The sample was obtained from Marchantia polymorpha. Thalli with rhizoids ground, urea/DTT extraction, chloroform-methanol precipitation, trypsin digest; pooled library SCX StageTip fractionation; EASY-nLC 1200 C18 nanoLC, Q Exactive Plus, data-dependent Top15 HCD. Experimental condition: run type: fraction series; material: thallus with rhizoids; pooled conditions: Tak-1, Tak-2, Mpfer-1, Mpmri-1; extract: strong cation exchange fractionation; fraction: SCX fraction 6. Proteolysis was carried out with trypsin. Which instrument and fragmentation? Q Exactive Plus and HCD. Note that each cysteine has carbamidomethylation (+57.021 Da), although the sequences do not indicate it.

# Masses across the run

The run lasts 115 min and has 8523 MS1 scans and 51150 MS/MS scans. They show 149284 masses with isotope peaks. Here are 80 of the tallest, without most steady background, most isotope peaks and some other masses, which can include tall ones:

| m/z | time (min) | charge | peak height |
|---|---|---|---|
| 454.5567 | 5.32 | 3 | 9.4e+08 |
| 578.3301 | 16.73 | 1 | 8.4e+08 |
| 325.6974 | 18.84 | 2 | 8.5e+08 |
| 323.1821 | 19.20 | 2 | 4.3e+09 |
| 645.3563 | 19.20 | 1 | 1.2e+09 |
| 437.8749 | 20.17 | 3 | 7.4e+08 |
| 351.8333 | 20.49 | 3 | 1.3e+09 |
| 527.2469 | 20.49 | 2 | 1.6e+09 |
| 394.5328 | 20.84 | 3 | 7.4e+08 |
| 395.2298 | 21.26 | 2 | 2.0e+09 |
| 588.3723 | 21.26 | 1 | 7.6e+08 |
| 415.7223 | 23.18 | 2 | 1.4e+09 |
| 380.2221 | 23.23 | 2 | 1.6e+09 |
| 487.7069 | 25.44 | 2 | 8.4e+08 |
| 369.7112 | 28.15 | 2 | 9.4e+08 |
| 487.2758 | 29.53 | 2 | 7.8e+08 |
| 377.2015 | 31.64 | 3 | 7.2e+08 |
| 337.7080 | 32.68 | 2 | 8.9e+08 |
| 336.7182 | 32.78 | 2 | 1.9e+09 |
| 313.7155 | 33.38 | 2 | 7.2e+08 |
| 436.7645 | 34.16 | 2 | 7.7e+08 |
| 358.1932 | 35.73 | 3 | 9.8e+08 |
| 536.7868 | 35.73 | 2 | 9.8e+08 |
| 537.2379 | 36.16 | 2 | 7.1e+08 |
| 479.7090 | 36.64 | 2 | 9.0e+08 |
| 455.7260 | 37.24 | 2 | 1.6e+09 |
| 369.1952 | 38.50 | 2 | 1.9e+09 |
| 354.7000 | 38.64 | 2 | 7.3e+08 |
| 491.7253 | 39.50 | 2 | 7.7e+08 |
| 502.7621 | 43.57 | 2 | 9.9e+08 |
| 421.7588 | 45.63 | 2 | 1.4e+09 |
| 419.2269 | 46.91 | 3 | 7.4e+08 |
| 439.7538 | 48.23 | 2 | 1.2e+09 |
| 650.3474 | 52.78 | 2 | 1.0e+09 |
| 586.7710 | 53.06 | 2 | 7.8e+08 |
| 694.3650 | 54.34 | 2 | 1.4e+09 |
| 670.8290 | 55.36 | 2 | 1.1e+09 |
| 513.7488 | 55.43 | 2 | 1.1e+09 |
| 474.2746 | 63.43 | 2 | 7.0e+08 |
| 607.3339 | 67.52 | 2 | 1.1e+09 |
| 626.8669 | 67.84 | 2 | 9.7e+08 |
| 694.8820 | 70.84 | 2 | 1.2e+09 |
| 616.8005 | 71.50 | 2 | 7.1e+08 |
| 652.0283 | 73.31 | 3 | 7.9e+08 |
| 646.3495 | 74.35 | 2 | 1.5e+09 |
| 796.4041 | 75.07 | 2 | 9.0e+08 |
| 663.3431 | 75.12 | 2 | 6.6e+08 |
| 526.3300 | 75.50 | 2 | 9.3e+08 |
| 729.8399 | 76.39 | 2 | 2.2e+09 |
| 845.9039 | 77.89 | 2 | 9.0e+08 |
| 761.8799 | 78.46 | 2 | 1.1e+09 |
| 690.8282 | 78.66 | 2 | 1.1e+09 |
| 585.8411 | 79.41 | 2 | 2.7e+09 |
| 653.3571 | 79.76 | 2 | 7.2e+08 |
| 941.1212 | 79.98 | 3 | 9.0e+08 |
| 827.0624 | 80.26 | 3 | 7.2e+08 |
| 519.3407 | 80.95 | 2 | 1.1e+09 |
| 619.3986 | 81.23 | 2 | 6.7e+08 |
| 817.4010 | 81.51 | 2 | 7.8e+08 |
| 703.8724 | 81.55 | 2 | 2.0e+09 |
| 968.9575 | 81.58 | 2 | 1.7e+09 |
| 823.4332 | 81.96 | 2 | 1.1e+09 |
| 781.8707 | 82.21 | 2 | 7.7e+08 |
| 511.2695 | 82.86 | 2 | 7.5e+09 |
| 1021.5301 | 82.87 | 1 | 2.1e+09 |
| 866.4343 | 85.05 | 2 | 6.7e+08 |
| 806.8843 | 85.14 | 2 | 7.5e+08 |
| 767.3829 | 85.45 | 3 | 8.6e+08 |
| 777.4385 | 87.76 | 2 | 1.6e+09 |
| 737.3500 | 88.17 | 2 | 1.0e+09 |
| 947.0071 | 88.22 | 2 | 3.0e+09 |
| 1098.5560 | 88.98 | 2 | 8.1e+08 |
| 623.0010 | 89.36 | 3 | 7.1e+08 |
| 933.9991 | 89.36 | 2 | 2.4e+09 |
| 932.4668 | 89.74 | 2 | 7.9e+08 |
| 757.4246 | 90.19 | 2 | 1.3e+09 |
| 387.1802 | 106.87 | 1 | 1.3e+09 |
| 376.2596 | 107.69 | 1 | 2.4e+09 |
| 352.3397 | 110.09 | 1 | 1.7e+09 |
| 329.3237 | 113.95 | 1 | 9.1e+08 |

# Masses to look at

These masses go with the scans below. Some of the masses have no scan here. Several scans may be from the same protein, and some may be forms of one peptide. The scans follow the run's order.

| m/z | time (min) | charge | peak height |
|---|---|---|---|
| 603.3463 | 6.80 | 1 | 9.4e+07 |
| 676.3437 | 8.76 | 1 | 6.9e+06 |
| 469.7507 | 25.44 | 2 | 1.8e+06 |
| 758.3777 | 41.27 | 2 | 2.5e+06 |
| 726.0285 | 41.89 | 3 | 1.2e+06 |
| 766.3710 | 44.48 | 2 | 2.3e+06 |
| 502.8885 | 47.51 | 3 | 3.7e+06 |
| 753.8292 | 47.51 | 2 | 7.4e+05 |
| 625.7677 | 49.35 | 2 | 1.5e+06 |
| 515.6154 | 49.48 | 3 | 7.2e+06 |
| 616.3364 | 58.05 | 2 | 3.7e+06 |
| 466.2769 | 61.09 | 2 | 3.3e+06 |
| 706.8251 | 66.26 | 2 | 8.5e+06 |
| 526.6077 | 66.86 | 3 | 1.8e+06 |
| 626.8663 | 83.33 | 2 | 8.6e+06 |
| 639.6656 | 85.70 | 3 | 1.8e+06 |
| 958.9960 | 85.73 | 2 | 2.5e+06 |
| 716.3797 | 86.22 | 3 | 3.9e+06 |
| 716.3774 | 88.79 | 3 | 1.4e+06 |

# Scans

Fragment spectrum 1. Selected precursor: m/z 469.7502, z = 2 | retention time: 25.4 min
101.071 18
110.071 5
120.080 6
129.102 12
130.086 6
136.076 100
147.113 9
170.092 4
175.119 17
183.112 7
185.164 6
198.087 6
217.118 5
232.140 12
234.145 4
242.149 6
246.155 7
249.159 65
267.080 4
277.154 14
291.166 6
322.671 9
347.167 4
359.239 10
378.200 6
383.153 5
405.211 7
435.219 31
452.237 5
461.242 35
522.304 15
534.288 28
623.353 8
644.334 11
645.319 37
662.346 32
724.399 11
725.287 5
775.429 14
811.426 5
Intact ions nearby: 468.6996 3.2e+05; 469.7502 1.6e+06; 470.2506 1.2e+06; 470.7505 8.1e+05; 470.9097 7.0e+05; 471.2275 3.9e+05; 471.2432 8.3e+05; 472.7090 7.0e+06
Match: YLQVGSGSK
Probability: 99%
Also possible: -
Protein: DNA topoisomerase (MARPO_0025s0095, A0A2R6XBA7)
Peak annotations:
147.113  y1
234.145  y2
291.166  y3
378.200  y4
435.219  y5
534.288  y6
662.346  y7
775.429  y8
277.154  b2
405.211  b3
129.102  y1-H2O
130.086  y1-NH3
217.118  y2-NH3
644.334  y7-H2O
645.319  y7-NH3
322.671  y7-H2O^2+
249.159  a2
242.149  int(LQ)
101.071  immonium Q
136.076  immonium Y

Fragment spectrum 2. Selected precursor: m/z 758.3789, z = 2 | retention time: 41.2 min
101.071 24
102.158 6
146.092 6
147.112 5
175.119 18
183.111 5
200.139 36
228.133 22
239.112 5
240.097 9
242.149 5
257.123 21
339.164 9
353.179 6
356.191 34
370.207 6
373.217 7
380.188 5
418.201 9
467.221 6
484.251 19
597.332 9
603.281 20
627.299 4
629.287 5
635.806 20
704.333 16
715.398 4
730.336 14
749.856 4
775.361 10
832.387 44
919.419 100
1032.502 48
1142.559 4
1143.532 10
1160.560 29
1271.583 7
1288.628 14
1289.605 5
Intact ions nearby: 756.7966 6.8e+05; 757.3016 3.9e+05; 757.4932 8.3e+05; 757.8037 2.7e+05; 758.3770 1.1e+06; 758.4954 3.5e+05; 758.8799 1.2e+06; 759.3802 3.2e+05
Match: NLQQLSGATGQGGER
Probability: 99%
Also possible: -
Protein: Uncharacterized protein (AXG93_1335s1110, A0A176W683)
Peak annotations:
175.119  y1
418.201  y4
603.281  y6
704.333  y7
775.361  y8
832.387  y9
919.419  y10
1032.502  y11
1160.560  y12
1288.628  y13
228.133  b2
356.191  b3
484.251  b4
597.332  b5
1142.559  y12-H2O
1143.532  y12-NH3
1271.583  y13-NH3
635.806  y13-H2O^2+
339.164  b3-NH3
467.221  b4-NH3
200.139  a2
749.856  precursor-NH3^2+
242.149  int(LQ)
257.123  int(QQ)
370.207  int(LQQ)
101.071  immonium Q

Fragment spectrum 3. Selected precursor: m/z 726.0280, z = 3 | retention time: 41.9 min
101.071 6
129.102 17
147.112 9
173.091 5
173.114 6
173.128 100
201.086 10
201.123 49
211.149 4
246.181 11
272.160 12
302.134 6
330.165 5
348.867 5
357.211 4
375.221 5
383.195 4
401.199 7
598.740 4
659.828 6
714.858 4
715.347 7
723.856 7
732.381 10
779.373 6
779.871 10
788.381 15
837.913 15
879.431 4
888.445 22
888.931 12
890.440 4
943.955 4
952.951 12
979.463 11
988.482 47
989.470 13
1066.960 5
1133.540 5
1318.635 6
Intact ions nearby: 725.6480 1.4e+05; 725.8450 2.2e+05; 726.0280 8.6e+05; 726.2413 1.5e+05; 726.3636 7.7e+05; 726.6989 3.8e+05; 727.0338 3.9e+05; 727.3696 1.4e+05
Match: TVAETVEQGKENGTGSNVEVK
Probability: 99%
Also possible: -
Protein: DNA topoisomerase (MARPO_0025s0095, A0A2R6XBA7)
Peak annotations:
147.112  y1
246.181  y2
375.221  y3
732.381  y7
890.440  y9
1133.540  y11
1318.635  y13
659.828  y13^2+
723.856  y14^2+
788.381  y15^2+
837.913  y16^2+
888.445  y17^2+
952.951  y18^2+
988.482  y19^2+
201.123  b2
272.160  b3
401.199  b4
129.102  y1-H2O
357.211  y3-H2O
714.858  y14-H2O^2+
715.347  y14-NH3^2+
779.373  y15-H2O^2+
779.871  y15-NH3^2+
879.431  y17-H2O^2+
943.955  y18-H2O^2+
979.463  y19-H2O^2+
383.195  b4-H2O
173.128  a2
173.091  int(AE-CO)
201.086  int(AE)
302.134  int(AET)
330.165  int(ETV)
101.071  immonium Q

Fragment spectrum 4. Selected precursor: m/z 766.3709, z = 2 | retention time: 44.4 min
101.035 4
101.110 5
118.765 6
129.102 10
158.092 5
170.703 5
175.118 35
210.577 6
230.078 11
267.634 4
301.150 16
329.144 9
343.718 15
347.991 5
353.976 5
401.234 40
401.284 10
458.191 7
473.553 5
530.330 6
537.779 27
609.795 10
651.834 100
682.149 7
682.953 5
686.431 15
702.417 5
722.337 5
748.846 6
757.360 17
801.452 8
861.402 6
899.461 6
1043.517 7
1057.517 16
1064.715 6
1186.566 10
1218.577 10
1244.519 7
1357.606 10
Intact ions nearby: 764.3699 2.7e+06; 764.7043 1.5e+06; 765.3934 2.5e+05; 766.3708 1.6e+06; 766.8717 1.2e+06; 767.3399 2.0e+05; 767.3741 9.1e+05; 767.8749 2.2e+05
Match: GGDVESADDRELLR
Probability: 99%
Also possible: -
Protein: CRAL-TRIO domain-containing protein (AXG93_3960s1370, A0A176VKE8)
Peak annotations:
175.118  y1
401.284  y3
530.330  y4
686.431  y5
801.452  y6
537.779  y9^2+
651.834  y11^2+
230.078  b3
329.144  b4
458.191  b5
1244.519  b12
1357.606  b13
158.092  y1-NH3
899.461  y7-NH3
1057.517  y9-NH3
1186.566  y10-NH3
301.150  a4
757.360  precursor-H2O^2+

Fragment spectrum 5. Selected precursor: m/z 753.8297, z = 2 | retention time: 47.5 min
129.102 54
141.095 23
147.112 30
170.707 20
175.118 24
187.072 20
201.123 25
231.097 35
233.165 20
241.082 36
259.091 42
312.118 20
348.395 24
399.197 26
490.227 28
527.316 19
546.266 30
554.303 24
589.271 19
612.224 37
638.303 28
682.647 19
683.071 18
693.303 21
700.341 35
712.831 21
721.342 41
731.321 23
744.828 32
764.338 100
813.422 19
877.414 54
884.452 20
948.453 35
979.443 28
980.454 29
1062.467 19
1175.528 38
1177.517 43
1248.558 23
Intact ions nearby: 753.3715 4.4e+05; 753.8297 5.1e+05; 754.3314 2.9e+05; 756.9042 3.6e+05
Match: EEADNAIAM[Oxidation]FHDK
Probability: 99%
Also possible: -
Protein: RRM domain-containing protein (AXG93_961s1360, A0A176VRX0)
Peak annotations:
147.112  y1
399.197  y3
546.266  y4
693.303  y5
764.338  y6
877.414  y7
948.453  y8
1177.517  y10
589.271  y10^2+
1248.558  y11
259.091  b2
129.102  y1-H2O
700.341  y6-CH4SO
813.422  y7-CH4SO
241.082  b2-H2O
312.118  b3-H2O
612.224  b6-H2O
231.097  a2
744.828  precursor-H2O^2+
187.072  int(AD)

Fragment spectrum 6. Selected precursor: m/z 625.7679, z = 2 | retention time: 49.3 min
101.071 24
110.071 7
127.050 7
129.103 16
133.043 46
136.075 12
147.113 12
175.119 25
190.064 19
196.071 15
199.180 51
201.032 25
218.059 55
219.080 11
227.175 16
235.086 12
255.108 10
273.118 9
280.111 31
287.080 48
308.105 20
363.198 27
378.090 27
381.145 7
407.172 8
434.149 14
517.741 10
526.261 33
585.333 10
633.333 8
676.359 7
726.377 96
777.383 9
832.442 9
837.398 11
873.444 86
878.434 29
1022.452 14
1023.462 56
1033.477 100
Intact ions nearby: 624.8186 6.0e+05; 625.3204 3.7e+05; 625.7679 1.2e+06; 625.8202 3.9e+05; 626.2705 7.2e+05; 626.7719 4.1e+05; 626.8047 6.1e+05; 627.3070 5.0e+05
Match: GCCFVTYSTR
Probability: 99%
Also possible: -
Protein: RRM domain-containing protein (AXG93_961s1360, A0A176VRX0)
Peak annotations:
175.119  y1
363.198  y3
526.261  y4
726.377  y6
873.444  y7
1033.477  y8
218.059  b2
378.090  b3
190.064  a2
280.111  int(CF-CO)
308.105  int(CF)
407.172  int(CFV)
133.043  immonium C(cam)
136.075  immonium Y

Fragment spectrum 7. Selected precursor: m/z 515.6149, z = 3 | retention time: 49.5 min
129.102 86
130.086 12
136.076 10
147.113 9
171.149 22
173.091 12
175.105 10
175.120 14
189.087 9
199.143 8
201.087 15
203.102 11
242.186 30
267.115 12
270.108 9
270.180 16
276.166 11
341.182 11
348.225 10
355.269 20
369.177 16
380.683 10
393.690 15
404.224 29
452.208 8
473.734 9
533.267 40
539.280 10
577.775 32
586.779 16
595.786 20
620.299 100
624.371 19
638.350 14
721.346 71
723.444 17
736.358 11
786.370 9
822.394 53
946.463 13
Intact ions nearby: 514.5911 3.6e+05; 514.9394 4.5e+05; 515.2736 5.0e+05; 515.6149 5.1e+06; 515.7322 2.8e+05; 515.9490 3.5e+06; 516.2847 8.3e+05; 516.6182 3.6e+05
Match: no confident match

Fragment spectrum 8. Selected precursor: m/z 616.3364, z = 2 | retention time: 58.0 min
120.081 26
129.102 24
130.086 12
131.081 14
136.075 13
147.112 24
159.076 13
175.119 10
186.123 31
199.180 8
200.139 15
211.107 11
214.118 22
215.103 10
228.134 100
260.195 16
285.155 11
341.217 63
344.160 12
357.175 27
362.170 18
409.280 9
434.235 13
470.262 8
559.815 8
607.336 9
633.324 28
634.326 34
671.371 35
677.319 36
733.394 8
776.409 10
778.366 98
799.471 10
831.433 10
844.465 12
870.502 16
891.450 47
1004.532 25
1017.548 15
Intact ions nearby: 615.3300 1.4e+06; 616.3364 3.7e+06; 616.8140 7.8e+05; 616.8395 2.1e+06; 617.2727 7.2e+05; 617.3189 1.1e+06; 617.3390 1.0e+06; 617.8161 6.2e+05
Match: INLITGADATSR
Probability: 99%
Also possible: -
Protein: Proteasome activator subunit 4 (MARPO_0069s0005, A0A2R6WP86)
Peak annotations:
175.119  y1
434.235  y4
677.319  y7
778.366  y8
891.450  y9
1004.532  y10
228.134  b2
341.217  b3
211.107  b2-NH3
200.139  a2
131.081  int(TG-CO)
159.076  int(TG)

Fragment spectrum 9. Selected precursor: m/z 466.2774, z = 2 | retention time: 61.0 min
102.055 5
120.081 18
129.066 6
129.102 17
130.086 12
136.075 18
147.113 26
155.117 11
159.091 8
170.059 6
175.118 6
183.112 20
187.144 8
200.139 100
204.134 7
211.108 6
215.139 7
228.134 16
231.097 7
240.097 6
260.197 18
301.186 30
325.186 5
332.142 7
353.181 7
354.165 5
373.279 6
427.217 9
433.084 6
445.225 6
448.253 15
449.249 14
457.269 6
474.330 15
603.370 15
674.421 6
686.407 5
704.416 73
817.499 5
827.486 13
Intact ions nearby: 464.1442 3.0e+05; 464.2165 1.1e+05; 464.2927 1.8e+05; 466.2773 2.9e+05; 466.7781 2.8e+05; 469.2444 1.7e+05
Match: NLTETLLK
Probability: 99%
Also possible: -
Protein: CRAL-TRIO domain-containing protein (AXG93_3960s1370, A0A176VKE8)
Peak annotations:
147.113  y1
260.197  y2
373.279  y3
474.330  y4
603.370  y5
704.416  y6
817.499  y7
228.134  b2
129.102  y1-H2O
130.086  y1-NH3
686.407  y6-H2O
211.108  b2-NH3
200.139  a2
301.186  a3
457.269  precursor-H2O^2+
187.144  int(LT-CO)
215.139  int(LT)
231.097  int(TE)
332.142  int(TET)
445.225  int(LTET)
102.055  immonium E

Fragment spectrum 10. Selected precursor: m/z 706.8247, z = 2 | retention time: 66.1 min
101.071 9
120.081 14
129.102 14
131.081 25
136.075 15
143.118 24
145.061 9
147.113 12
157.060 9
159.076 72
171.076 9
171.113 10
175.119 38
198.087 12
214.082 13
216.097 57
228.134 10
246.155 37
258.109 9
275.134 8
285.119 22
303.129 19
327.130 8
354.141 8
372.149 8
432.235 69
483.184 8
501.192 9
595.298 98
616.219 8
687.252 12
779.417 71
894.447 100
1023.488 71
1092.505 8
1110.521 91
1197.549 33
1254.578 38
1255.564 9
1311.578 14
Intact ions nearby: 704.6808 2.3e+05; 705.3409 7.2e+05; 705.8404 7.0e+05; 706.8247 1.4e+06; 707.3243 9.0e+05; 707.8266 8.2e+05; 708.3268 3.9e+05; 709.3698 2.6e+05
Match: TGGSSEDALYWAR
Probability: 99%
Also possible: -
Protein: Phenylalanine ammonia-lyase (AXG93_2839s1120, A0A176VEK9)
Peak annotations:
175.119  y1
246.155  y2
432.235  y3
595.298  y4
779.417  y6
894.447  y7
1023.488  y8
1110.521  y9
1197.549  y10
1254.578  y11
159.076  b2
216.097  b3
303.129  b4
1092.505  y9-H2O
198.087  b3-H2O
285.119  b4-H2O
372.149  b5-H2O
501.192  b6-H2O
616.219  b7-H2O
687.252  b8-H2O
131.081  a2
275.134  a4
145.061  int(GS)
136.075  immonium Y

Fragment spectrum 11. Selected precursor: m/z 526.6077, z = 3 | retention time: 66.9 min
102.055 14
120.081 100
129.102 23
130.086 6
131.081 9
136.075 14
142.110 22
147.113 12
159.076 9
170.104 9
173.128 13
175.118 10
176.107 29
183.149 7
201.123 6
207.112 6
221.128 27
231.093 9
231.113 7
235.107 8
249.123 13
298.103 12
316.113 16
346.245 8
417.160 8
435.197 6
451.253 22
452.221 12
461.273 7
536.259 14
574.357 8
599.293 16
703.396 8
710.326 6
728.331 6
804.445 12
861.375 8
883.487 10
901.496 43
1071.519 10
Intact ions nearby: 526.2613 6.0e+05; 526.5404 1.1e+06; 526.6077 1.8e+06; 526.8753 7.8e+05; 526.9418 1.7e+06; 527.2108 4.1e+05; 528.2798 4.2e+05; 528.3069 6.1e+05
Match: FTEADLPTELDAKK
Probability: 99%
Also possible: -
Protein: CRAL-TRIO domain-containing protein (AXG93_3960s1370, A0A176VKE8)
Peak annotations:
147.113  y1
346.245  y3
461.273  y4
574.357  y5
703.396  y6
804.445  y7
901.496  y8
451.253  y8^2+
249.123  b2
129.102  y1-H2O
130.086  y1-NH3
883.487  y8-H2O
231.113  b2-H2O
221.128  a2
298.103  int(EAD-H2O)
316.113  int(EAD)
417.160  int(TEAD)
102.055  immonium E
120.081  immonium F

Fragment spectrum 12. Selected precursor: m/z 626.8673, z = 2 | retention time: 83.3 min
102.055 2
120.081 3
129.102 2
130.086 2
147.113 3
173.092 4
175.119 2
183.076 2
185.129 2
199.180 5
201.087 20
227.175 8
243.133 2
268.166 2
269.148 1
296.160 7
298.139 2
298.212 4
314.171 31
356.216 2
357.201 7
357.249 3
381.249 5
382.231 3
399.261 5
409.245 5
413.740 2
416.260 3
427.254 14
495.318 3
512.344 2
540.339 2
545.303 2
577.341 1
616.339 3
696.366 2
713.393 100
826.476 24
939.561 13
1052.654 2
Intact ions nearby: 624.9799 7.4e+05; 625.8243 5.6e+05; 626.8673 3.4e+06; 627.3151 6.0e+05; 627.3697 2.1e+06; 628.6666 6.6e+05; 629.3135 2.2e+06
Match: EALLLPAELAGR
Probability: 99%
Also possible: -
Protein: Protein kinase domain-containing protein (AXG93_4831s1110, A0A176WAA8)
Peak annotations:
175.119  y1
416.260  y4
545.303  y5
616.339  y6
713.393  y7
357.201  y7^2+
826.476  y8
413.740  y8^2+
939.561  y9
1052.654  y10
201.087  b2
314.171  b3
427.254  b4
540.339  b5
696.366  y7-NH3
183.076  b2-H2O
296.160  b3-H2O
409.245  b4-H2O
102.055  a1
173.092  a2
399.261  a4
512.344  a5
185.129  int(AL)
199.180  int(LL-CO)
227.175  int(LL)
243.133  int(EL)
298.139  int(PAE)
298.212  int(ALL)

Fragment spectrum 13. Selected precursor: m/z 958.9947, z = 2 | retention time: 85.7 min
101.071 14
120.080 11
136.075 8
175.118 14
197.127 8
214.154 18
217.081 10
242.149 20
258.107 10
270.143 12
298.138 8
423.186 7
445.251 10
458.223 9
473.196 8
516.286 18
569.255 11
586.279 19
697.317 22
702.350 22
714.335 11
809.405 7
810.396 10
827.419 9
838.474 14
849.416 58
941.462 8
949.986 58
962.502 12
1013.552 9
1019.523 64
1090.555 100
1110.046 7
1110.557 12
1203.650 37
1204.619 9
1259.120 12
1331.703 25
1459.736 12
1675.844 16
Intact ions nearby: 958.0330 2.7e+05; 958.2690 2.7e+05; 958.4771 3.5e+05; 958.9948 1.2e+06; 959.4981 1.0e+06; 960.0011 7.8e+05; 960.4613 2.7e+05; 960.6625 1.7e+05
Match: QLSEQQIAGIFGEAGNVR
Probability: 99%
Also possible: -
Protein: RRM domain-containing protein (AXG93_961s1360, A0A176VRX0)
Peak annotations:
175.118  y1
445.251  y4
516.286  y5
702.350  y7
849.416  y8
962.502  y9
1019.523  y10
1090.555  y11
1203.650  y12
1331.703  y13
1675.844  y16
242.149  b2
458.223  b4
586.279  b5
714.335  b6
827.419  b7
569.255  b5-NH3
697.317  b6-NH3
809.405  b7-H2O
810.396  b7-NH3
101.071  a1
214.154  a2
949.986  precursor-H2O^2+
217.081  int(SE)
258.107  int(EQ)
473.196  int(SEQQ)
120.080  immonium F

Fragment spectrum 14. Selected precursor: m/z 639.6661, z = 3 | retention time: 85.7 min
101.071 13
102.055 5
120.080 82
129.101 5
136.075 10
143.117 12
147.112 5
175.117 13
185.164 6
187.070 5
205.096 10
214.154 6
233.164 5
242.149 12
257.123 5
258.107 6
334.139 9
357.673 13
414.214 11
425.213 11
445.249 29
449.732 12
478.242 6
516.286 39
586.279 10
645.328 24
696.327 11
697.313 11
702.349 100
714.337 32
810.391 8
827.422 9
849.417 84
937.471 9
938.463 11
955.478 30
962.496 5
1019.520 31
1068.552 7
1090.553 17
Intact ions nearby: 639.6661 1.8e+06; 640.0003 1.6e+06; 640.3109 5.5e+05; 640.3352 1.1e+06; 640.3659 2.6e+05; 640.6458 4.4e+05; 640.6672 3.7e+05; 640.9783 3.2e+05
Same neutral mass as scan 13, at another charge and at about the same time. The peaks in common include scan 13's y1, y4, y5, y7, y8, y9, y10 and y11.
Match: QLSEQQIAGIFGEAGNVR
Probability: 99%
Also possible: -
Protein: RRM domain-containing protein (AXG93_961s1360, A0A176VRX0)
Peak annotations:
175.117  y1
445.249  y4
516.286  y5
645.328  y6
702.349  y7
849.417  y8
425.213  y8^2+
962.496  y9
1019.520  y10
1090.553  y11
242.149  b2
586.279  b5
714.337  b6
827.422  b7
955.478  b9
696.327  b6-H2O
697.313  b6-NH3
810.391  b7-NH3
937.471  b9-H2O
101.071  a1
214.154  a2
187.070  int(GE)
205.096  int(FG)
257.123  int(QQ)
258.107  int(EQ)
334.139  int(FGE)
102.055  immonium E
120.080  immonium F

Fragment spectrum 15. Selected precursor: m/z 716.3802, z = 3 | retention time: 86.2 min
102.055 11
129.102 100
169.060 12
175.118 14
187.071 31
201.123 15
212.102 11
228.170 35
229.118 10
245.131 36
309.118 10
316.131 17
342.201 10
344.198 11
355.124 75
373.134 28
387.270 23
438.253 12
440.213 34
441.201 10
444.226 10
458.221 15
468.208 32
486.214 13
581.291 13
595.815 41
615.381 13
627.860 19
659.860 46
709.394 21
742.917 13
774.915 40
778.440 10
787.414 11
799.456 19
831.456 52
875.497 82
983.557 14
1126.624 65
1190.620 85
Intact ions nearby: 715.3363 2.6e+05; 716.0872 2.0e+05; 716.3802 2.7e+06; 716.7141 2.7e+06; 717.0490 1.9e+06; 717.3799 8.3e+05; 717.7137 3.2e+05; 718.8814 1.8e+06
Match: EGADILMVKPAM[Oxidation]PYLDVIR
Probability: 99%
Also possible: -
Protein: Delta-aminolevulinic acid dehydratase (AXG93_2960s1030, A0A176W9Z2)
Peak annotations:
175.118  y1
387.270  y3
615.381  y5
778.440  y6
875.497  y7
438.253  y7^2+
1190.620  y10
595.815  y10^2+
659.860  y11^2+
709.394  y12^2+
774.915  y13^2+
831.456  y14^2+
187.071  b2
373.134  b4
486.214  b5
1126.624  y10-CH4SO
627.860  y11-CH4SO^2+
742.917  y13-CH4SO^2+
799.456  y14-CH4SO^2+
169.060  b2-H2O
355.124  b4-H2O
468.208  b5-H2O
581.291  b6-H2O
102.055  a1
458.221  a5
201.123  int(DI-CO)
228.170  int(VK)
229.118  int(DI)
245.131  int(LM)
316.131  int(PAM[Oxidation])
342.201  int(DIL)
344.198  int(LMV)
444.226  int(KPAM[Oxidation])

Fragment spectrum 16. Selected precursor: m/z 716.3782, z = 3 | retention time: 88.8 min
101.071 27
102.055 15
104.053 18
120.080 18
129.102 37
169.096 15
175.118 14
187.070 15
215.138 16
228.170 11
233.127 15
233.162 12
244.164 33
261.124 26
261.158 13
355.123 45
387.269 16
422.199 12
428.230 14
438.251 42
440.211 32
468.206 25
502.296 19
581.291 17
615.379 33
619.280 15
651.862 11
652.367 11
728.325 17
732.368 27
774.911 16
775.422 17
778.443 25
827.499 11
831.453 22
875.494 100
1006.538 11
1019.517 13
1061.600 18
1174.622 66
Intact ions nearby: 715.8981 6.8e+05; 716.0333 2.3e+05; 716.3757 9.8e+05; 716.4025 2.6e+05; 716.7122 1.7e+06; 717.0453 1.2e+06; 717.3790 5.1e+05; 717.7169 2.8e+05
The same precursor as scan 15, but 3 min later. A modification may sit on another residue here, which would move the fragments between the two sites. Shared peaks include scan 15's y1, y3, y5, y6, y7, y7^2+, y13^2+ and y14^2+.
Match: EGADILM[Oxidation]VKPAMPYLDVIR
Probability: 99%
Also possible: -
Protein: Delta-aminolevulinic acid dehydratase (AXG93_2960s1030, A0A176W9Z2)
Peak annotations:
175.118  y1
387.269  y3
502.296  y4
615.379  y5
778.443  y6
875.494  y7
438.251  y7^2+
1006.538  y8
1174.622  y10
651.862  y11^2+
774.911  y13^2+
831.453  y14^2+
187.070  b2
355.123  b4-H2O
468.206  b5-H2O
581.291  b6-H2O
728.325  b7-H2O
102.055  a1
169.096  int(PA)
228.170  int(VK)
261.124  int(LM[Oxidation])
428.230  int(KPAM)
104.053  immonium M
652.367  y11^2+ isotope

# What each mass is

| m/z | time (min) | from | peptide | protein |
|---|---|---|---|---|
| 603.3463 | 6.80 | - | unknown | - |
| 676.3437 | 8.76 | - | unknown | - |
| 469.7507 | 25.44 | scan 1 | YLQVGSGSK | DNA topoisomerase (A0A2R6XBA7) |
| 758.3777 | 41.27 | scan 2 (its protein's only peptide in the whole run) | NLQQLSGATGQGGER | Uncharacterized protein (A0A176W683) (rests on one peptide) |
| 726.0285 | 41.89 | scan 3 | TVAETVEQGKENGTGSNVEVK | DNA topoisomerase (A0A2R6XBA7) |
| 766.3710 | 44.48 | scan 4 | GGDVESADDRELLR | CRAL-TRIO domain-containing protein (A0A176VKE8) |
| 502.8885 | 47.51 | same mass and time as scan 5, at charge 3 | EEADNAIAM[Oxidation]FHDK | RRM domain-containing protein (A0A176VRX0) |
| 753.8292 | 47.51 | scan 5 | EEADNAIAM[Oxidation]FHDK | RRM domain-containing protein (A0A176VRX0) |
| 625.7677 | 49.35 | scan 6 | GCCFVTYSTR | RRM domain-containing protein (A0A176VRX0) |
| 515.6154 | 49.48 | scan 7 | unknown | - |
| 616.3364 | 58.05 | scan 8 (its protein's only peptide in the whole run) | INLITGADATSR | Proteasome activator subunit 4 (A0A2R6WP86) (rests on one peptide) |
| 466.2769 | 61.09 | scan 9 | NLTETLLK | CRAL-TRIO domain-containing protein (A0A176VKE8) |
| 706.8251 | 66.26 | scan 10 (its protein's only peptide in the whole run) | TGGSSEDALYWAR | Phenylalanine ammonia-lyase (A0A176VEK9) (rests on one peptide) |
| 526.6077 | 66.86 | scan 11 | FTEADLPTELDAKK | CRAL-TRIO domain-containing protein (A0A176VKE8) |
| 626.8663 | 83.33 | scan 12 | EALLLPAELAGR | Protein kinase domain-containing protein (A0A176WAA8) |
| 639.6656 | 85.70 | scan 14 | QLSEQQIAGIFGEAGNVR | RRM domain-containing protein (A0A176VRX0) |
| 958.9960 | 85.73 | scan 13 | QLSEQQIAGIFGEAGNVR | RRM domain-containing protein (A0A176VRX0) |
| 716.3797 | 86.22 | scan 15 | EGADILMVKPAM[Oxidation]PYLDVIR | Delta-aminolevulinic acid dehydratase (A0A176W9Z2) |
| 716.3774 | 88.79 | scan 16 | EGADILM[Oxidation]VKPAMPYLDVIR | Delta-aminolevulinic acid dehydratase (A0A176W9Z2) |

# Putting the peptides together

- Scans 1 and 3: 2 peptides of DNA topoisomerase (MARPO_0025s0095, A0A2R6XBA7). These scans cover residues 966-974 and 1147-1167 of its 1203 residues.
- Scans 4, 9 and 11: 3 peptides of CRAL-TRIO domain-containing protein (AXG93_3960s1370, A0A176VKE8). These scans cover residues 122-135, 167-180 and 305-312 of its 354 residues.
- Scans 5, 6, 13 and 14: 3 peptides of RRM domain-containing protein (AXG93_961s1360, A0A176VRX0). These scans cover residues 34-51 and 66-88 of its 450 residues.